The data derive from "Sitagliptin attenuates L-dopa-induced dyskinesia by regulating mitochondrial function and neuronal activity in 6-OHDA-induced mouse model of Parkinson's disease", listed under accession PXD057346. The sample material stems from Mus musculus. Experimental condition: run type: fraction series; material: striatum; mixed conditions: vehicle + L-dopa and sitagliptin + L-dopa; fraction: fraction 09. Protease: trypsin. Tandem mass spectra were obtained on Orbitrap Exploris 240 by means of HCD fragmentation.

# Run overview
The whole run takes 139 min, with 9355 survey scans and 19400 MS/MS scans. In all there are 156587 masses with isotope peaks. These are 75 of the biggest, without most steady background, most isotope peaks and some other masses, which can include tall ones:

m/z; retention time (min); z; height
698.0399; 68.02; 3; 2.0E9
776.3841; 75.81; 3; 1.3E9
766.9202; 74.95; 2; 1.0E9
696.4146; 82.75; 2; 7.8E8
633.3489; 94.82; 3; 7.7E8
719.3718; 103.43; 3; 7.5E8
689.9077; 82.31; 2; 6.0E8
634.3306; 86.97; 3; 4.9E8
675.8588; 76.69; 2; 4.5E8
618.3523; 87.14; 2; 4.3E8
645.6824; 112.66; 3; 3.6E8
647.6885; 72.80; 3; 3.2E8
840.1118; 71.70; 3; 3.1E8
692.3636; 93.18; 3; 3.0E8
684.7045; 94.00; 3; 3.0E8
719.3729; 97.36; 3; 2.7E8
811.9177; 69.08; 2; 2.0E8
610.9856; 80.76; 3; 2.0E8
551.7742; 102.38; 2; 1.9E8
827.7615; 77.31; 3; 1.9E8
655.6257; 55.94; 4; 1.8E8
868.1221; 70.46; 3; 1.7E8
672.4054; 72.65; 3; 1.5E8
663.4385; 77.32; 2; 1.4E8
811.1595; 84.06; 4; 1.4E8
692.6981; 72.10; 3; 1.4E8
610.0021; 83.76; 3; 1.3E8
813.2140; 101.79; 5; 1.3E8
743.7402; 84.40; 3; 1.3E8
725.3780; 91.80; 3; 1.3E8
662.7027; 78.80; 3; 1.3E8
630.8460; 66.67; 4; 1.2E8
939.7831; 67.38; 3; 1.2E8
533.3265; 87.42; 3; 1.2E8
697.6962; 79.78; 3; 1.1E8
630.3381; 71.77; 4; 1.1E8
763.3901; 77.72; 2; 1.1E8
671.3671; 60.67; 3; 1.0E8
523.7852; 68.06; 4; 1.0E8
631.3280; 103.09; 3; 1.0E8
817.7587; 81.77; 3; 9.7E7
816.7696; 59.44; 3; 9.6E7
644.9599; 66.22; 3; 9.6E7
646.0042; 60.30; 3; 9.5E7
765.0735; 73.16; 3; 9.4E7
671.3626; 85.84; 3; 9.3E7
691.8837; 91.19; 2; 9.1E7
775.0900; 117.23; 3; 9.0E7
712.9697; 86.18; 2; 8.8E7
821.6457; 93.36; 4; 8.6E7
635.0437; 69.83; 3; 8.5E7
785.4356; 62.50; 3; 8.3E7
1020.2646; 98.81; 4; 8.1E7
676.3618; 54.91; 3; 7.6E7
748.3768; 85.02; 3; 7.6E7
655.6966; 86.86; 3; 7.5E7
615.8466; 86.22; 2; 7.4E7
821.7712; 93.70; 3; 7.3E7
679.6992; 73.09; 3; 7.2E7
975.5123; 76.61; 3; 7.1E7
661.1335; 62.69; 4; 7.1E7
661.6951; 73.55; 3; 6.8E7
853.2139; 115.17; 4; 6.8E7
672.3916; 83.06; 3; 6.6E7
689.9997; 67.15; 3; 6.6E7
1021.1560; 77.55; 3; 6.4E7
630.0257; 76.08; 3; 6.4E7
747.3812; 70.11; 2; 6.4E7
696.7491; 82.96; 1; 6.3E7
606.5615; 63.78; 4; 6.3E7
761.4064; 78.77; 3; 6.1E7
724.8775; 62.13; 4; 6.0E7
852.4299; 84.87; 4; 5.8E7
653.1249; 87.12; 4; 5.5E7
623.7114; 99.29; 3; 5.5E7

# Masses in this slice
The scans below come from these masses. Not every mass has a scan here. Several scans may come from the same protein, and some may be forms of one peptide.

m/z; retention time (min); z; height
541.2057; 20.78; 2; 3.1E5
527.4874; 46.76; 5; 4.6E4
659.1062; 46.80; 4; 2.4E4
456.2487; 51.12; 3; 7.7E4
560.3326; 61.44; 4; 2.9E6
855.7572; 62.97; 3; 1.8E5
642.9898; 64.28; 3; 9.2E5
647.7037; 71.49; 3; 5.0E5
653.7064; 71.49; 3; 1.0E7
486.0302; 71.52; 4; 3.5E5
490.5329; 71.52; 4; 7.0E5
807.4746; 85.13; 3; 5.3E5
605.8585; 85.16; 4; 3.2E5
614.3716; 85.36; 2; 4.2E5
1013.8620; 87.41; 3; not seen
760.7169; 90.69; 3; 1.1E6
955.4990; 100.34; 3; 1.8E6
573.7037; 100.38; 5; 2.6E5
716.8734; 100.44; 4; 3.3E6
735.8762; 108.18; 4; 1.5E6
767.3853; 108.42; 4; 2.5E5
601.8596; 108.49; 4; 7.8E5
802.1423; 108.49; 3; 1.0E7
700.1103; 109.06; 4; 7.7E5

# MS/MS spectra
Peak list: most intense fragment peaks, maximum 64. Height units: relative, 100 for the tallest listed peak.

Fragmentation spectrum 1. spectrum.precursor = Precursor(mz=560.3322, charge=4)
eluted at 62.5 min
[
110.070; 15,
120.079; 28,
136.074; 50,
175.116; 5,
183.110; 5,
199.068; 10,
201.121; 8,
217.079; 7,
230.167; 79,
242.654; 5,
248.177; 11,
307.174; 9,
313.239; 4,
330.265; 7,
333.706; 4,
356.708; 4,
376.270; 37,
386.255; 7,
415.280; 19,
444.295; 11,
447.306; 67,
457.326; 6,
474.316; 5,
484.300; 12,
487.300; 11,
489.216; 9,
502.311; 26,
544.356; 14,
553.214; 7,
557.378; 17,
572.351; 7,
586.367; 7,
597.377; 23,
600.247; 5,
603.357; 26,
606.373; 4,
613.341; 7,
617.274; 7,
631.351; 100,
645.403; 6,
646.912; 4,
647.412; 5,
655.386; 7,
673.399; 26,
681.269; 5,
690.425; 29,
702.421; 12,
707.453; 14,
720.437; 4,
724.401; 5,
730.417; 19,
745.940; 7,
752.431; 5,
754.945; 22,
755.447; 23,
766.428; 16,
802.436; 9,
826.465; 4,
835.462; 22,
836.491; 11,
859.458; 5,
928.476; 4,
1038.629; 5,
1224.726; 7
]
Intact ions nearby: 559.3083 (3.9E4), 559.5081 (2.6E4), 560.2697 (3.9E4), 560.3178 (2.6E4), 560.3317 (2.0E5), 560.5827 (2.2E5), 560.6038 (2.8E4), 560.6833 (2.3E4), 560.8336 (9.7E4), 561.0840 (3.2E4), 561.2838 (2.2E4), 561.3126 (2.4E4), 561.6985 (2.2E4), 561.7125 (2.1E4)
Best hit: K(+229.16)GSEVESVK(+229.16)EFLAK(+229.16) [near certain, 99%]
Fragment assignments: immonium F at 120.079 | internal-SE-H2O at 199.068 | internal-SE at 217.079 | whole tag at 230.167 | b3-H2O++ at 242.654 | b4-H2O++ at 307.174 | a1 at 330.265 | b5-H2O++ at 356.708 | y1 at 376.270 | b2 at 415.280 | y2 at 447.306 | internal-VK(+229.16) at 457.326 | a3 at 474.316 | b3-H2O at 484.300 | internal-K(+229.16)E at 487.300 | b3 at 502.311 | internal-SVK(+229.16) at 544.356 | internal-VK(+229.16)E at 586.367 | y6++ at 597.377 | a4 at 603.357 | b4-H2O at 613.341 | b4 at 631.351 | y7++ at 646.912 | y7++ M+1 at 647.412 | internal-ESVK(+229.16) at 673.399 | y8++ at 690.425 | a5 at 702.421 | y4 at 707.453 | b5 at 730.417 | y9-H2O++ at 745.940 | y9++ at 754.945 | y9++ M+1 at 755.447 | b10++ at 766.428 | y5 at 836.491 | b6 at 859.458 | b7-H2O at 928.476

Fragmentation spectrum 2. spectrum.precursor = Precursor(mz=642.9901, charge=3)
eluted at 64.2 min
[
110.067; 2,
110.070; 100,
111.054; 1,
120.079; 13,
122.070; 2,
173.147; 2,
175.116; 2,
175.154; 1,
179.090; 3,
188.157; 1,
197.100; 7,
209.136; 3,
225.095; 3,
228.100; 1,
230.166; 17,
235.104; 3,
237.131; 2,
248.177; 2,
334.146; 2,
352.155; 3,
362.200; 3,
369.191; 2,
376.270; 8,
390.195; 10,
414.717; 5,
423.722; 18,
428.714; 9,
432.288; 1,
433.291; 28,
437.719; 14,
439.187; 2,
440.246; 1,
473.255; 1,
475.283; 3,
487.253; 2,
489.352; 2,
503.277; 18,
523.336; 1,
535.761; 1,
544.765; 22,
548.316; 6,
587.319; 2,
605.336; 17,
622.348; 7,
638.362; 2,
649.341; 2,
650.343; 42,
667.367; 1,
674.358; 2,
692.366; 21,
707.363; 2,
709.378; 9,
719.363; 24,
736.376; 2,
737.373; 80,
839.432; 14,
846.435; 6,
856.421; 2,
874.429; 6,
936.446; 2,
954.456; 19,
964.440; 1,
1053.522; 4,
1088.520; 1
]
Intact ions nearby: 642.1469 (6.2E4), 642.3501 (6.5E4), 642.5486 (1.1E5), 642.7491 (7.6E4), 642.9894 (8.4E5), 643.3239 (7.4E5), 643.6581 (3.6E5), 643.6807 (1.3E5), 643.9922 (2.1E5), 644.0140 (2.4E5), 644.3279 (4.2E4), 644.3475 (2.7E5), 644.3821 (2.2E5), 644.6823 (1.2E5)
Best hit: (+229.16)-C(+57.02)LFSHVDFSGDGK(+229.16) [near certain, 99%]
Fragment assignments: immonium H at 110.070 | immonium F at 120.079 | internal-SH-CO at 197.100 | internal-HV-CO at 209.136 | internal-SH at 225.095 | whole tag at 230.166 | internal-FS at 235.104 | internal-HV at 237.131 | internal-HVD at 352.155 | a1 at 362.200 | y1 at 376.270 | b1 at 390.195 | b5-H2O++ at 428.714 | y2 at 433.291 | b5++ at 437.719 | internal-SHVD at 439.187 | a2 at 475.283 | b6++ at 487.253 | b2 at 503.277 | b7-H2O++ at 535.761 | b7++ at 544.765 | y3 at 548.316 | y4 at 605.336 | a3 at 622.348 | b3 at 650.343 | y5-H2O at 674.358 | y5 at 692.366 | a4 at 709.378 | b4-H2O at 719.363 | b4 at 737.373 | y6 at 839.432 | a5 at 846.435 | b5-H2O at 856.421 | b5 at 874.429 | y7-H2O at 936.446 | y7 at 954.456 | y8 at 1053.522 | b7 at 1088.520

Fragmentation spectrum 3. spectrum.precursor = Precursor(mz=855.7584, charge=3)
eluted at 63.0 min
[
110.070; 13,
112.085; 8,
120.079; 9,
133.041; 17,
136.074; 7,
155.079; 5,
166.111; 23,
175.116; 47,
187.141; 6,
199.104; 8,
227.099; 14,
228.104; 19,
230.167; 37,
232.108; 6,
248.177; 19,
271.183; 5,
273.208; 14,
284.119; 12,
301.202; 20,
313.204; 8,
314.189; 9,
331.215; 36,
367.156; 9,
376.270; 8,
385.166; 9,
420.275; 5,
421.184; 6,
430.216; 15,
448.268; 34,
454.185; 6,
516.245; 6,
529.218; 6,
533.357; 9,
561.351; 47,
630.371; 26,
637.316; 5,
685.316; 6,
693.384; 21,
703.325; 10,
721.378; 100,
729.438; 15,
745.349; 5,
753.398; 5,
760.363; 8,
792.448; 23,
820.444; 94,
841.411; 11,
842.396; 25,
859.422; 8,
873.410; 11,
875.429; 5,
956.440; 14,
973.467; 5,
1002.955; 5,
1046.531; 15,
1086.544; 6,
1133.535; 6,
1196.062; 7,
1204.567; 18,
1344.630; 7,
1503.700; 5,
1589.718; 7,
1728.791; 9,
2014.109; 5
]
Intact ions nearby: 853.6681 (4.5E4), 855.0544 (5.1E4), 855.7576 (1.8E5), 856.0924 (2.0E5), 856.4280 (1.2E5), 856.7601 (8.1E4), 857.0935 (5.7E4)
Best hit: (+229.16)-AFLC(+57.02)VPEGTSSTLNPTQSDRR [near certain, 99%]
Fragment assignments: immonium R-NH3 at 112.085 | immonium F at 120.079 | immonium C(cam) at 133.041 | y2++ at 166.111 | y1 at 175.116 | internal-PT at 199.104 | internal-PE at 227.099 | whole tag at 230.167 | a1 at 273.208 | internal-PEG at 284.119 | b1 at 301.202 | y2-H2O at 313.204 | y2-NH3 at 314.189 | y2 at 331.215 | internal-PEGT at 385.166 | a2 at 420.275 | internal-FLC(+57.02) at 421.184 | y7++ at 430.216 | b2 at 448.268 | y4-NH3 at 516.245 | internal-PTQSD at 529.218 | a3 at 533.357 | b3 at 561.351 | internal-PTQSDR at 685.316 | a4 at 693.384 | b4 at 721.378 | y6-NH3 at 745.349 | y14++ at 760.363 | a5 at 792.448 | b5 at 820.444 | y7-H2O at 841.411 | y7-NH3 at 842.396 | y7 at 859.422 | y16++ at 873.410 | y8-NH3 at 956.440 | y8 at 973.467 | y18++ at 1002.955 | b7 at 1046.531 | y9 at 1086.544 | y12-NH3 at 1344.630 | y16-NH3 at 1728.791

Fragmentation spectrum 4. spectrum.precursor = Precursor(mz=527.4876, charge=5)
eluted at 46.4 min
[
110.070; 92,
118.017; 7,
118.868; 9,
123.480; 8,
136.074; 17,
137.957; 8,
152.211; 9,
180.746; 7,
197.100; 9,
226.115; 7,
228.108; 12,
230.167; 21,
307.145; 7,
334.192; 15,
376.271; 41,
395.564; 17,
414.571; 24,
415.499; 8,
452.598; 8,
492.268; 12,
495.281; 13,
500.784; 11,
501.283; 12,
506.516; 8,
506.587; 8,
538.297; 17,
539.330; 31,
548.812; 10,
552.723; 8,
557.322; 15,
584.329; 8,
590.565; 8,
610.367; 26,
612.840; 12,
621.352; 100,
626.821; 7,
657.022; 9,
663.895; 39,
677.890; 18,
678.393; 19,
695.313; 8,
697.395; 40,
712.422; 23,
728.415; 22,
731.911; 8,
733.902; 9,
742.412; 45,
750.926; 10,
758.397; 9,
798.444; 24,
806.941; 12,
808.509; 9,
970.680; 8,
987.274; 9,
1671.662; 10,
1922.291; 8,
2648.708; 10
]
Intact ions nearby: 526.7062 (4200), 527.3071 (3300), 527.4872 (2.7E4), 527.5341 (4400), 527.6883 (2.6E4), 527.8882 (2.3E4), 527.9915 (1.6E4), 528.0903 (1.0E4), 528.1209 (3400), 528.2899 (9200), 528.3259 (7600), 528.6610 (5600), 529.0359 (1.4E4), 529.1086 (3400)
Best hit: (+229.16)-RELRSELAGIEQSHTSAYK(+229.16) [near certain, 99%]
Fragment assignments: immonium H at 110.070 | immonium Y at 136.074 | whole tag at 230.167 | b6+++ at 334.192 | y1 at 376.271 | b8+++ at 395.564 | b9+++ at 414.571 | b6-NH3++ at 492.268 | b11+++ at 495.281 | b6++ at 500.784 | b6++ M+1 at 501.283 | y2 at 539.330 | b7-NH3++ at 548.812 | b7++ at 557.322 | b8-NH3++ at 584.329 | y3 at 610.367 | b9-NH3++ at 612.840 | b9++ at 621.352 | b10++ at 677.890 | b10++ M+1 at 678.393 | y4 at 697.395 | b11-NH3++ at 733.902 | b11++ at 742.412 | y5 at 798.444

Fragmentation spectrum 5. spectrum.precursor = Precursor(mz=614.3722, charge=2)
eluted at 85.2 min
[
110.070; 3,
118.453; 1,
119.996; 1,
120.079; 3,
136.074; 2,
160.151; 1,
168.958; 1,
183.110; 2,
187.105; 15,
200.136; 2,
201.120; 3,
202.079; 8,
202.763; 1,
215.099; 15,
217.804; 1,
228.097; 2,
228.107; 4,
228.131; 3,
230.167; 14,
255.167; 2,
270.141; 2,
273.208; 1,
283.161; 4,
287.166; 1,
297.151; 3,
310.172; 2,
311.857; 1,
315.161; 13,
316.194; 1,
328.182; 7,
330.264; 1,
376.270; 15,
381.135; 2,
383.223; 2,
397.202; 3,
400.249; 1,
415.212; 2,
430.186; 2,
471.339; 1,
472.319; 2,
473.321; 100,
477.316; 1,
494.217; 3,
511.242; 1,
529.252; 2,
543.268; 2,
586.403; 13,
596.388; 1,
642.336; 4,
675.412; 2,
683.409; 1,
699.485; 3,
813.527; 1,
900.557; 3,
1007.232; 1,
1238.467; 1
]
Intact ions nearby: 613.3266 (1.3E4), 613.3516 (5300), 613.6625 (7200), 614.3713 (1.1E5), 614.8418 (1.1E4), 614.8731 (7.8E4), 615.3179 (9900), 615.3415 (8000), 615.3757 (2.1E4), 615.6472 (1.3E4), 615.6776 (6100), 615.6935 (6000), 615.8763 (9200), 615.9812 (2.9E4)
Best hit: DVLSNLIPK(+229.16) [near certain, 99%]
Fragment assignments: internal-LS-H2O at 183.110 | a2 at 187.105 | internal-NL-CO at 200.136 | internal-LS at 201.120 | internal-SN at 202.079 | b2 at 215.099 | internal-NL at 228.131 | whole tag at 230.167 | internal-LSN-H2O at 297.151 | b3-H2O at 310.172 | internal-LSN at 315.161 | b3 at 328.182 | y1 at 376.270 | b4-H2O at 397.202 | b4 at 415.212 | y2 at 473.321 | b5-H2O at 511.242 | b5 at 529.252 | y3 at 586.403 | b6 at 642.336 | y4 at 699.485 | y5 at 813.527 | y6 at 900.557

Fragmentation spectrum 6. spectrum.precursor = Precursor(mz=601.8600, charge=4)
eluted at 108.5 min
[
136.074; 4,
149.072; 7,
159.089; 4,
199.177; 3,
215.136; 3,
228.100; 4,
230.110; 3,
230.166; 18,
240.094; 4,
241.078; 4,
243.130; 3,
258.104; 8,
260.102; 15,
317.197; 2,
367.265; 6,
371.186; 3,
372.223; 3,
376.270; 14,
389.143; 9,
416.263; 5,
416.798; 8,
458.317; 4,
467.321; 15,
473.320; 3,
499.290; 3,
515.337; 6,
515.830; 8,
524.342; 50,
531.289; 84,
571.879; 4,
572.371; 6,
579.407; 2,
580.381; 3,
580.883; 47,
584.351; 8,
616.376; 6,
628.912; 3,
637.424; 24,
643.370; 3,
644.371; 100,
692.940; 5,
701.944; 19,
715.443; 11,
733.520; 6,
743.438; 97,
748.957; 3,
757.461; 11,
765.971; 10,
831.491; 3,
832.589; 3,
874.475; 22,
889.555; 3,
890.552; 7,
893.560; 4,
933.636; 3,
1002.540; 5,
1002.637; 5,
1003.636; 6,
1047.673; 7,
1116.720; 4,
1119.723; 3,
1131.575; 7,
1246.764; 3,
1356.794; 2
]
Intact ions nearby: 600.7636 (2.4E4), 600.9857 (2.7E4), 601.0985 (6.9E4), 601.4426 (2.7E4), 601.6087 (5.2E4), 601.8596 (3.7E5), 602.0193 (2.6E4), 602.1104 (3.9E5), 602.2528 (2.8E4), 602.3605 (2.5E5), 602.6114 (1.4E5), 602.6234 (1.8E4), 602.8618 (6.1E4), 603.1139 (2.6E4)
Best hit: (+229.16)-SVDLVMQELINTVK(+229.16)K(+229.16) [near certain, 99%]
Fragment assignments: internal-EL-CO at 215.136 | internal-QE-CO at 230.110 | whole tag at 230.166 | internal-QE-H2O at 240.094 | internal-EL at 243.130 | internal-QE at 258.104 | internal-MQ at 260.102 | b1 at 317.197 | y2++ at 367.265 | internal-QEL at 371.186 | y1 at 376.270 | internal-MQE at 389.143 | b2 at 416.263 | y3++ at 416.798 | y4-H2O++ at 458.317 | y4++ at 467.321 | y5-H2O++ at 515.337 | y5-NH3++ at 515.830 | y5++ at 524.342 | b3 at 531.289 | y6-H2O++ at 571.879 | y6-NH3++ at 572.371 | y6++ at 580.883 | a4 at 616.376 | y7-NH3++ at 628.912 | y7++ at 637.424 | b4 at 644.371 | y8-H2O++ at 692.940 | y8++ at 701.944 | a5 at 715.443 | y2 at 733.520 | b5 at 743.438 | y9-NH3++ at 757.461 | y9++ at 765.971 | y10++ at 831.491 | y3 at 832.589 | b6 at 874.475 | y4 at 933.636 | b7 at 1002.540 | y5 at 1047.673 | b8 at 1131.575

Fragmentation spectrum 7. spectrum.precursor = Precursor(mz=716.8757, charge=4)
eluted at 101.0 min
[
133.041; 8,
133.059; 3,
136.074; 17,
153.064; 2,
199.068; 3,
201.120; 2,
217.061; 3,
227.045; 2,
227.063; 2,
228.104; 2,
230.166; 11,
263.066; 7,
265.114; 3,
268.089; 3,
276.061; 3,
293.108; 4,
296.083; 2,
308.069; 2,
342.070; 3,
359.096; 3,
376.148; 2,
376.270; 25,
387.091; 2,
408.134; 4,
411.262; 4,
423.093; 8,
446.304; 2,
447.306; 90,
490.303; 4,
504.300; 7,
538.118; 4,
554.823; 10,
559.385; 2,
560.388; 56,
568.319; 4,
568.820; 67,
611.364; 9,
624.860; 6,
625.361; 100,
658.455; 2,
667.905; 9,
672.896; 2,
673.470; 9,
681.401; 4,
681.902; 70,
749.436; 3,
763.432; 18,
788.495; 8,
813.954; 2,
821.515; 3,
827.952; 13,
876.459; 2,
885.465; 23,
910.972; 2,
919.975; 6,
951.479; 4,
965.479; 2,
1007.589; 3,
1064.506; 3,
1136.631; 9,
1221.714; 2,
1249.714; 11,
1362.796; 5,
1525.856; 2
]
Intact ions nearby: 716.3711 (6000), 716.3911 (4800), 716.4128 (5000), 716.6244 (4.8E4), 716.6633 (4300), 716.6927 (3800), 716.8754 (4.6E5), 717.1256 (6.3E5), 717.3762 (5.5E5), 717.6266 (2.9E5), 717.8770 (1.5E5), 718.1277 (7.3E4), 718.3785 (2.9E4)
Best hit: (+229.16)-AK(+229.16)YWELIYEDC(+57.02)M(+15.99)DLIAK(+229.16) [near certain, 99%]
Fragment assignments: immonium C(cam) at 133.041 | immonium Y at 136.074 | whole tag at 230.166 | internal-M(+15.99)D at 263.066 | internal-YE-CO at 265.114 | internal-DC(+57.02) at 276.061 | internal-YE at 293.108 | internal-C(+57.02)M(+15.99) at 308.069 | internal-M(+15.99)DL at 376.148 | y1 at 376.270 | internal-YED at 408.134 | b3++ at 411.262 | internal-DC(+57.02)M(+15.99) at 423.093 | y2 at 447.306 | b4++ at 504.300 | internal-DC(+57.02)M(+15.99)D at 538.118 | y3 at 560.388 | b5++ at 568.820 | b6++ at 625.361 | b2 at 658.455 | b7-H2O++ at 672.896 | y4 at 673.470 | b7++ at 681.902 | b8++ at 763.432 | y5 at 788.495 | b3 at 821.515 | b9++ at 827.952 | b10-H2O++ at 876.459 | b10++ at 885.465 | b11++ at 965.479 | b4 at 1007.589 | b5 at 1136.631 | a6 at 1221.714 | b6 at 1249.714 | b7 at 1362.796 | b8 at 1525.856

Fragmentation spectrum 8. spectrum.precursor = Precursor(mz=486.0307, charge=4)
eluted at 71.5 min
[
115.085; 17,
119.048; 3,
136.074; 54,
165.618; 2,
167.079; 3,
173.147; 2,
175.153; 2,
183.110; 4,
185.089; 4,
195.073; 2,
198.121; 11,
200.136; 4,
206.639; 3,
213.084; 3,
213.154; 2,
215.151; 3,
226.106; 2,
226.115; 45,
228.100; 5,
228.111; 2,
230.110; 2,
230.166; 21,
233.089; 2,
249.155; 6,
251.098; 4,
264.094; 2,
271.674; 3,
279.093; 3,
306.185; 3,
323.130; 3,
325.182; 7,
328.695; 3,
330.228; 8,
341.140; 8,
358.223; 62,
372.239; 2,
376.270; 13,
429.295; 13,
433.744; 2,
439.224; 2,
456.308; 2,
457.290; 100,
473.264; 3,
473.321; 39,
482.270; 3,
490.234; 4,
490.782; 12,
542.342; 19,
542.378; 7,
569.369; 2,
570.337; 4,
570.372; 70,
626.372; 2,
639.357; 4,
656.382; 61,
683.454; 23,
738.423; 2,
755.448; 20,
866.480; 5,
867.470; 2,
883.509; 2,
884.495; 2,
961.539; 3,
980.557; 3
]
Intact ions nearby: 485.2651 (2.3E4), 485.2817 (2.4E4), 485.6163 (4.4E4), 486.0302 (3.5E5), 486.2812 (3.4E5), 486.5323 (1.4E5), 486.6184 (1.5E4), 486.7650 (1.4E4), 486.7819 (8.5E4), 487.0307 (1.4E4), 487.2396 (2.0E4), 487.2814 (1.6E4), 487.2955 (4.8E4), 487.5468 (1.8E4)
Best hit: (+229.16)-QVLLYDPQVNS(-18.01)PK(+229.16) [very likely, 90%]
Fragment assignments: immonium Y at 136.074 | internal-S(-18.01)P at 167.079 | internal-DP-CO at 185.089 | internal-PQ-CO at 198.121 | internal-DP at 213.084 | internal-VL at 213.154 | internal-PQ at 226.115 | whole tag at 230.166 | internal-YD-CO at 251.098 | y3++ at 271.674 | internal-YD at 279.093 | internal-PQV at 325.182 | y4++ at 328.695 | a1 at 330.228 | internal-DPQ at 341.140 | b1 at 358.223 | y1 at 376.270 | a2 at 429.295 | y6-NH3++ at 433.744 | internal-PQVN at 439.224 | b2 at 457.290 | y2 at 473.321 | y7-NH3++ at 482.270 | y7++ at 490.782 | y3 at 542.342 | a3 at 542.378 | b3 at 570.372 | y4-NH3 at 639.357 | y4 at 656.382 | b4 at 683.454 | y5-NH3 at 738.423 | y5 at 755.448 | y6-NH3 at 866.480 | y6 at 883.509 | b6 at 961.539 | y7 at 980.557

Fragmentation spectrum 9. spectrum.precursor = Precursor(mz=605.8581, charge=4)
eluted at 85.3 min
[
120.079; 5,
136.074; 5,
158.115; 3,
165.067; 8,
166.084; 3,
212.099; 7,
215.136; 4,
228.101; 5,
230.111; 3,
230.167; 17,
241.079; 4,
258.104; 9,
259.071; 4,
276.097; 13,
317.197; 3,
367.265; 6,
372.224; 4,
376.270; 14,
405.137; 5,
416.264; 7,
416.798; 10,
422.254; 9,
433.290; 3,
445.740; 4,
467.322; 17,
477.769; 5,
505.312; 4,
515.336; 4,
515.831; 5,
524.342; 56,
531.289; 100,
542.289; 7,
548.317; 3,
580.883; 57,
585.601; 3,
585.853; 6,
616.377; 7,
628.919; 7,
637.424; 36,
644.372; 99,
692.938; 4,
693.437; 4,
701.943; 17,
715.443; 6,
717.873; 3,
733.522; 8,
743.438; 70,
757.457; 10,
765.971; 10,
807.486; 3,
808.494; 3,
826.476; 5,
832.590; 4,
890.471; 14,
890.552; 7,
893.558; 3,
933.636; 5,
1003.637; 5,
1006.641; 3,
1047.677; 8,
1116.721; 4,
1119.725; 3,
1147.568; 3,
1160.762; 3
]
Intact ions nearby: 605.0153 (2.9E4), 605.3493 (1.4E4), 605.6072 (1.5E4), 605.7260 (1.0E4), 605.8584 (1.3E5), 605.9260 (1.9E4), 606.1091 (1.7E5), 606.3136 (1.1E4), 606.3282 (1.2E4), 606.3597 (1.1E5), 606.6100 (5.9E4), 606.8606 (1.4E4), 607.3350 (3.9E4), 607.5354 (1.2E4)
Relative to scan 6, this peptide measures about 15.99 Da heavier. Shared peaks include scan 6's y4, y4++, y5, y5++, y6++, y7++, y8++ and y9++. Shifted by that mass: scan 6's b6 to 890.471, b8 to 1147.568.
Best hit: (+229.16)-SVDLVM(+15.99)QELINTVK(+229.16)K(+229.16) [near certain, 99%]
Fragment assignments: internal-QE-CO at 230.111 | whole tag at 230.167 | internal-QE at 258.104 | internal-M(+15.99)Q at 276.097 | b1 at 317.197 | y2++ at 367.265 | y1 at 376.270 | internal-M(+15.99)QE at 405.137 | b2 at 416.264 | y3++ at 416.798 | y4++ at 467.322 | y5-H2O++ at 515.336 | y5-NH3++ at 515.831 | y5++ at 524.342 | b3 at 531.289 | y6++ at 580.883 | a4 at 616.377 | y7++ at 637.424 | b4 at 644.372 | y8-H2O++ at 692.938 | y8-NH3++ at 693.437 | y8++ at 701.943 | a5 at 715.443 | y2 at 733.522 | b5 at 743.438 | y9-NH3++ at 757.457 | y9++ at 765.971 | b6-CH4SO at 826.476 | y3 at 832.590 | b6 at 890.471 | y4 at 933.636 | y5 at 1047.677 | b8 at 1147.568 | y6 at 1160.762

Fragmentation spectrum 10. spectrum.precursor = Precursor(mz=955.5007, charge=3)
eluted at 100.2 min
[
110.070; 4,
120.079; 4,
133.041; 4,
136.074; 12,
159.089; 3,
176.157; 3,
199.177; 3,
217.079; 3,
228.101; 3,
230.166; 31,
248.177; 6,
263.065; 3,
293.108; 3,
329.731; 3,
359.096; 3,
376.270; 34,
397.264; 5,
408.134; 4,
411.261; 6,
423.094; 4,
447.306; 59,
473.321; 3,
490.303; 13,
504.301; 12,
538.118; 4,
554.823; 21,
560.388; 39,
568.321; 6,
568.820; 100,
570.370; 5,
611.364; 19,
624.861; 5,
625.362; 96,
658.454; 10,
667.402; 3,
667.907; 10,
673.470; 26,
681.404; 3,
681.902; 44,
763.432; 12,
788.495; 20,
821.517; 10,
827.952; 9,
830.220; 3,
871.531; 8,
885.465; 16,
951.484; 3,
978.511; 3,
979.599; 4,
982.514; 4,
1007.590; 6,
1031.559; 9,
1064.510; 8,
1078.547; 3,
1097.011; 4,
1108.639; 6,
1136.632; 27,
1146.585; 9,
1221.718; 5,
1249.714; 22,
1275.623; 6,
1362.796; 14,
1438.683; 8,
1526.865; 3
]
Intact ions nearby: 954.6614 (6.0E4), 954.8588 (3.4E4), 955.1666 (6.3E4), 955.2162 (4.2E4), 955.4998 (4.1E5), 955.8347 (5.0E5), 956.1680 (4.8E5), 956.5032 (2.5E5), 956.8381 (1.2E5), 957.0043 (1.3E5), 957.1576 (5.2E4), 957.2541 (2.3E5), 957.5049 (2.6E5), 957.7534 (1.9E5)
The same neutral mass as scan 7, in a different charge state. The peaks in common include that scan's b8++, b9++, b10++, y1, y2, y3, y4 and y5.
Best hit: (+229.16)-AK(+229.16)YWELIYEDC(+57.02)M(+15.99)DLIAK(+229.16) [near certain, 99%]
Fragment assignments: immonium C(cam) at 133.041 | immonium Y at 136.074 | immonium W at 159.089 | whole tag at 230.166 | internal-M(+15.99)D at 263.065 | internal-YE at 293.108 | b2++ at 329.731 | y1 at 376.270 | internal-YED at 408.134 | b3++ at 411.261 | internal-DC(+57.02)M(+15.99) at 423.094 | y2 at 447.306 | b4++ at 504.301 | internal-DC(+57.02)M(+15.99)D at 538.118 | y3 at 560.388 | b5++ at 568.820 | b6++ at 625.362 | b2 at 658.454 | y4 at 673.470 | b7++ at 681.902 | b8++ at 763.432 | y5 at 788.495 | b3 at 821.517 | b9++ at 827.952 | y6-CH4SO at 871.531 | b10++ at 885.465 | a4 at 979.599 | b4 at 1007.590 | y7-CH4SO at 1031.559 | a5 at 1108.639 | b5 at 1136.632 | y8-CH4SO at 1146.585 | a6 at 1221.718 | b6 at 1249.714 | y9-CH4SO at 1275.623 | b7 at 1362.796 | y10-CH4SO at 1438.683

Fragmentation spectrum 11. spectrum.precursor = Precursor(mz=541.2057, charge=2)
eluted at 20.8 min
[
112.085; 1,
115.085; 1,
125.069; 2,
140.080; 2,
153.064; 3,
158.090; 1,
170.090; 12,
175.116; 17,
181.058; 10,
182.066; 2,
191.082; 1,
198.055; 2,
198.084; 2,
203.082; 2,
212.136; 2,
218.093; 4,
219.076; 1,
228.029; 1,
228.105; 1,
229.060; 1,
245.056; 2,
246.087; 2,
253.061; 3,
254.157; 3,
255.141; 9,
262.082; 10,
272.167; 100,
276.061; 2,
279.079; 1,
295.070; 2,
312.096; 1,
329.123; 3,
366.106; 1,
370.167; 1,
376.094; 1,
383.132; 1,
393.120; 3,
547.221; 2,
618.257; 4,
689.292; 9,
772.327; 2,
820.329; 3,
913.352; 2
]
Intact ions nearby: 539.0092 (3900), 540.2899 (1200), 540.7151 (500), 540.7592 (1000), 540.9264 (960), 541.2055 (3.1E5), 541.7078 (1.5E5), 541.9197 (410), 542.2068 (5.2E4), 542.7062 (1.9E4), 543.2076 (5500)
Best hit: not identified

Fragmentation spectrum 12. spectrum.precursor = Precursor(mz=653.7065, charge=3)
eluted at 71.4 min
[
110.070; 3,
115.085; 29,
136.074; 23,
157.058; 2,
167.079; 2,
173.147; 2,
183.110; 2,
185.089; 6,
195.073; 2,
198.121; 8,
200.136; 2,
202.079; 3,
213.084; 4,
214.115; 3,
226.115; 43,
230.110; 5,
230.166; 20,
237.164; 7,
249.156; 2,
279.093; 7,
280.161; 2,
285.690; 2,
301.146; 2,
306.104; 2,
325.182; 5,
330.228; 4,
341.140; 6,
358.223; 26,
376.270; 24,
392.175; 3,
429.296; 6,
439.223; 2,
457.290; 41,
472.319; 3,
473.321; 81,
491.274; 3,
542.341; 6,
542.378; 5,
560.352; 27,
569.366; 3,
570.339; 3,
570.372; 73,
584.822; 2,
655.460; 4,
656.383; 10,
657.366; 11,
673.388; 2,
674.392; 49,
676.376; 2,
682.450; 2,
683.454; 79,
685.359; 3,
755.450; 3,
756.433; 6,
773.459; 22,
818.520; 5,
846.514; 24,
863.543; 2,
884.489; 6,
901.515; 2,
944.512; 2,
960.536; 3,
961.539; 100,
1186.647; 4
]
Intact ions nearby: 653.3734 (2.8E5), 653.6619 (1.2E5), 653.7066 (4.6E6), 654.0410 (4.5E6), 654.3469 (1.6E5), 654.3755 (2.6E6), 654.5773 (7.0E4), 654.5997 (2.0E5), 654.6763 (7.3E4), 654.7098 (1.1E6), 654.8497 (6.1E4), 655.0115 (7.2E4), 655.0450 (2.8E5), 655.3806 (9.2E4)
Relative to scan 8, the neutral mass is about 18.00 Da heavier. Recurring here: that scan's b1, b2, b3, b4, b6, y1 and y2. Shifted by that mass: scan 8's y3 to 560.352, y4 to 674.392, y5 to 773.459, y6 to 901.515.
Best hit: (+229.16)-QVLLYDPQVNSPK(+229.16) [near certain, 99%]
Fragment assignments: immonium Y at 136.074 | internal-SP-H2O at 167.079 | internal-SP at 185.089 | internal-PQ-CO at 198.121 | internal-NS at 202.079 | internal-DP at 213.084 | internal-VN at 214.115 | internal-PQ at 226.115 | whole tag at 230.166 | y2++ at 237.164 | internal-YD at 279.093 | internal-VNS at 301.146 | internal-PQV at 325.182 | a1 at 330.228 | internal-DPQ at 341.140 | b1 at 358.223 | y1 at 376.270 | internal-LYD at 392.175 | a2 at 429.296 | internal-PQVN at 439.223 | b2 at 457.290 | y2 at 473.321 | y7-NH3++ at 491.274 | y3-H2O at 542.341 | a3 at 542.378 | y3 at 560.352 | b3 at 570.372 | a4 at 655.460 | y4-H2O at 656.383 | y4-NH3 at 657.366 | y4 at 674.392 | b4 at 683.454 | y5-H2O at 755.450 | y5-NH3 at 756.433 | y5 at 773.459 | a5 at 818.520 | b5 at 846.514 | y6-NH3 at 884.489 | y6 at 901.515 | b6-NH3 at 944.512 | b6 at 961.539 | b8 at 1186.647

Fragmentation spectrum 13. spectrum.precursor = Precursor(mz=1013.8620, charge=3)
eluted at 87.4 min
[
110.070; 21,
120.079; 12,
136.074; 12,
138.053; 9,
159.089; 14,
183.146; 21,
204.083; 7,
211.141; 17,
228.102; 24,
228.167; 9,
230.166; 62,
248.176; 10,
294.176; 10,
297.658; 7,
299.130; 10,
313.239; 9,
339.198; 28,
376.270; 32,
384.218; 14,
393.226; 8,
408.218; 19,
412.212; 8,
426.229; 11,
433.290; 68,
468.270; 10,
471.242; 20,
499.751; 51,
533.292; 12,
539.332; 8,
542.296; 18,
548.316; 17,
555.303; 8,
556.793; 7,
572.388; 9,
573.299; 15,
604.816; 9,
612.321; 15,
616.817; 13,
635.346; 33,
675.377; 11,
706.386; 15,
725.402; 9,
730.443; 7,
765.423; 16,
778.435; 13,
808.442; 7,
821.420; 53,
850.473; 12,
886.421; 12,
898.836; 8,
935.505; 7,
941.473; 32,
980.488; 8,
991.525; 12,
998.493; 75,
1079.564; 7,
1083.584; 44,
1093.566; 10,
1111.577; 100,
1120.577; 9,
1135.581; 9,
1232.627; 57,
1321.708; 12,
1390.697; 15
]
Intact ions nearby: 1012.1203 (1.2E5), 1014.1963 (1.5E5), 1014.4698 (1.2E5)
Best hit: (+229.16)-THSGLTDGIPLQSISAPGSGIWSDGK(+229.16) [near certain, 99%]
Fragment assignments: immonium H at 110.070 | immonium W at 159.089 | internal-IP-CO at 183.146 | internal-IP at 211.141 | whole tag at 230.166 | b4-H2O++ at 297.658 | internal-PGSG at 299.130 | internal-PLQ at 339.198 | y1 at 376.270 | internal-PGSGI at 412.212 | internal-PLQS at 426.229 | y2 at 433.290 | b2 at 468.270 | b7++ at 471.242 | b8++ at 499.751 | y3 at 548.316 | b3 at 555.303 | b10++ at 604.816 | b4 at 612.321 | y10++ at 616.817 | y4 at 635.346 | b5 at 725.402 | b6-H2O at 808.442 | y5 at 821.420 | b7 at 941.473 | b8-H2O at 980.488 | y7 at 991.525 | b8 at 998.493 | a9 at 1083.584 | b9-H2O at 1093.566 | b9 at 1111.577 | y9 at 1135.581 | y10 at 1232.627 | b11 at 1321.708 | y12 at 1390.697

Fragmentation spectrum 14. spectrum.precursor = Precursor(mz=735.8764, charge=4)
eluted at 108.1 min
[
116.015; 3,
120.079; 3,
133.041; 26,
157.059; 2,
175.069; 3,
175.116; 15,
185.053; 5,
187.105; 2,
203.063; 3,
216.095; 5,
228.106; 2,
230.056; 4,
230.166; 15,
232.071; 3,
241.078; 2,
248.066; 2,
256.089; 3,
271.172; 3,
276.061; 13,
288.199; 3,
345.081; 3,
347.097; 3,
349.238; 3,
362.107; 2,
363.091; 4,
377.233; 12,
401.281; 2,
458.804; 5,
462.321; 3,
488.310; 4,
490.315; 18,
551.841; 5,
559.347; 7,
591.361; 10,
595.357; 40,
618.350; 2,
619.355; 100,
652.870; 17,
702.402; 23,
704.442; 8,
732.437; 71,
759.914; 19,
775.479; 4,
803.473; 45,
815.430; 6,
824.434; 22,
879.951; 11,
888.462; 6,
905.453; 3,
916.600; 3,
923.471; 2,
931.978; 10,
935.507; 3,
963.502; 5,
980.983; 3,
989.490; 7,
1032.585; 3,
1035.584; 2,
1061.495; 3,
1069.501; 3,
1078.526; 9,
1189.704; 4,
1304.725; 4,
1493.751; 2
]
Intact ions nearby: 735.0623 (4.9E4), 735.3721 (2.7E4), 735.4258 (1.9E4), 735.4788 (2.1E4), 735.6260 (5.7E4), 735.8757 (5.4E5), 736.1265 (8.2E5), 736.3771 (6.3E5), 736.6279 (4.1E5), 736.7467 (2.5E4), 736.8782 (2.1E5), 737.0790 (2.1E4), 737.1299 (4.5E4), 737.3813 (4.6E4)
Best hit: (+229.16)-FLELAC(+57.02)DSQEDVDSWK(+229.16)ASLLR [near certain, 99%]
Fragment assignments: immonium F at 120.079 | immonium C(cam) at 133.041 | internal-DS-CO at 175.069 | y1 at 175.116 | internal-DS-H2O at 185.053 | internal-DS at 203.063 | internal-SQ at 216.095 | whole tag at 230.166 | internal-AC(+57.02) at 232.071 | internal-C(+57.02)D-CO at 248.066 | y2-NH3 at 271.172 | internal-C(+57.02)D at 276.061 | y2 at 288.199 | internal-C(+57.02)DS-H2O at 345.081 | internal-AC(+57.02)D at 347.097 | a1 at 349.238 | internal-C(+57.02)DS at 363.091 | b1 at 377.233 | y3 at 401.281 | y6++ at 458.804 | a2 at 462.321 | y4 at 488.310 | b2 at 490.315 | y7++ at 551.841 | y5 at 559.347 | a3 at 591.361 | y8++ at 595.357 | b3 at 619.355 | y9++ at 652.870 | y10++ at 702.402 | a4 at 704.442 | b4 at 732.437 | y11++ at 759.914 | a5 at 775.479 | b5 at 803.473 | y12-H2O++ at 815.430 | y12++ at 824.434 | y13-NH3++ at 879.951 | y13++ at 888.462 | y6 at 916.600 | y14-NH3++ at 923.471 | y14++ at 931.978 | a6 at 935.507 | b6 at 963.502 | y15-NH3++ at 980.983 | y15++ at 989.490 | y16++ at 1069.501 | b7 at 1078.526 | y8 at 1189.704 | y9 at 1304.725

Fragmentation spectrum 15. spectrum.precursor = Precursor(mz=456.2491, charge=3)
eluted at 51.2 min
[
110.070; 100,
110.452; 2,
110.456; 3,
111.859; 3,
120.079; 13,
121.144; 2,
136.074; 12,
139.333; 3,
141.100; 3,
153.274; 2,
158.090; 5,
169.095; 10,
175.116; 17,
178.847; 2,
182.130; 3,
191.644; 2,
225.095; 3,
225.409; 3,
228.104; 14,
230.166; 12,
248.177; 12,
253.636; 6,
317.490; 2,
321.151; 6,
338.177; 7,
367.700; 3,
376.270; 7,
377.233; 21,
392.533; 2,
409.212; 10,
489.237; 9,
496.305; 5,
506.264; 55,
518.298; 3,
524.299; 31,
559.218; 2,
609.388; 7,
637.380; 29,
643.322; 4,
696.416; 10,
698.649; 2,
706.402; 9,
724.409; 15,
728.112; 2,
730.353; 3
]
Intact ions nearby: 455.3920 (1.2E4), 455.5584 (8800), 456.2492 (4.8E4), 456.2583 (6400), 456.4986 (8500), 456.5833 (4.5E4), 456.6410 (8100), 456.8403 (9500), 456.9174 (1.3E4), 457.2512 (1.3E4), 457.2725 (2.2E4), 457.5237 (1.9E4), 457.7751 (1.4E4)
Best hit: (+229.16)-FFLSHPAYR [near certain, 99%]
Fragment assignments: immonium H at 110.070 | immonium F at 120.079 | immonium Y at 136.074 | internal-PA-CO at 141.100 | y1-NH3 at 158.090 | internal-PA at 169.095 | y1 at 175.116 | internal-SH at 225.095 | whole tag at 230.166 | y4++ at 253.636 | y2-NH3 at 321.151 | y2 at 338.177 | b1 at 377.233 | y3 at 409.212 | y4-NH3 at 489.237 | a2 at 496.305 | y4 at 506.264 | b2 at 524.299 | a3 at 609.388 | b3 at 637.380 | y5 at 643.322 | a4 at 696.416 | b4-H2O at 706.402 | b4 at 724.409 | y6 at 730.353

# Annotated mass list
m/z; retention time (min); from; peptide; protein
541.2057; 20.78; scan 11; unknown; -
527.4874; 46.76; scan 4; (+229.16)-RELRSELAGIEQSHTSAYK(+229.16); Btbd8
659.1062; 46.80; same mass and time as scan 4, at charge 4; (+229.16)-RELRSELAGIEQSHTSAYK(+229.16); Btbd8
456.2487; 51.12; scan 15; (+229.16)-FFLSHPAYR; Dnm3 (or a close relative)
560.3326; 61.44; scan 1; K(+229.16)GSEVESVK(+229.16)EFLAK(+229.16); Prkacb
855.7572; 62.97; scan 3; (+229.16)-AFLC(+57.02)VPEGTSSTLNPTQSDRR; Btbd8
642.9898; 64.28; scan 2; (+229.16)-C(+57.02)LFSHVDFSGDGK(+229.16); Cnot1
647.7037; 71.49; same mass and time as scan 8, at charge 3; (+229.16)-QVLLYDPQVNS(-18.01)PK(+229.16); Cul5
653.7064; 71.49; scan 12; (+229.16)-QVLLYDPQVNSPK(+229.16); Cul5
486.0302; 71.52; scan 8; (+229.16)-QVLLYDPQVNS(-18.01)PK(+229.16); Cul5
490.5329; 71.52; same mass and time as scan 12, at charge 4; (+229.16)-QVLLYDPQVNSPK(+229.16); Cul5
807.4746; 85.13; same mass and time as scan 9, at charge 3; (+229.16)-SVDLVM(+15.99)QELINTVK(+229.16)K(+229.16); Dnm3
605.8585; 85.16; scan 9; (+229.16)-SVDLVM(+15.99)QELINTVK(+229.16)K(+229.16); Dnm3
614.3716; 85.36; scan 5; DVLSNLIPK(+229.16); Cs
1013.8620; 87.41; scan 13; (+229.16)-THSGLTDGIPLQSISAPGSGIWSDGK(+229.16); Cnot1
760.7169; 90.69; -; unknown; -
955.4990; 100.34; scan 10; (+229.16)-AK(+229.16)YWELIYEDC(+57.02)M(+15.99)DLIAK(+229.16); Cs
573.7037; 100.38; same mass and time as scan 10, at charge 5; (+229.16)-AK(+229.16)YWELIYEDC(+57.02)M(+15.99)DLIAK(+229.16); Cs
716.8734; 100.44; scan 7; (+229.16)-AK(+229.16)YWELIYEDC(+57.02)M(+15.99)DLIAK(+229.16); Cs
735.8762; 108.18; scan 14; (+229.16)-FLELAC(+57.02)DSQEDVDSWK(+229.16)ASLLR; Dnm3
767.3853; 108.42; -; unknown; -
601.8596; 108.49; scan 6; (+229.16)-SVDLVMQELINTVK(+229.16)K(+229.16); Dnm3
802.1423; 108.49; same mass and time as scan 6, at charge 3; (+229.16)-SVDLVMQELINTVK(+229.16)K(+229.16); Dnm3
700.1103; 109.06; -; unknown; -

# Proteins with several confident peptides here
- Scans 2 and 13: 2 peptides of CCR4-NOT transcription complex subunit 1 (Cnot1, Q6ZQ08). These scans cover residues 50-62 and 300-325 of its 2375 residues.
- Scans 3 and 4: 2 peptides of BTB/POZ domain-containing protein 8 (Btbd8, D3YUB6). These scans cover residues 1019-1037 and 1109-1129 of its 1751 residues.
- Scans 5, 7 and 10: 2 peptides of Citrate synthase, mitochondrial (Cs, Q9CZU6). These scans cover residues 35-43 and 192-208 of its 464 residues.
- Scans 6, 9, 14 and 15: 3 peptides of Dynamin-3 (Dnm3, Q8BZ98). These scans cover residues 258-266, 427-441 and 598-618 of its 863 residues. 1 of the peptides could also come from a close relative.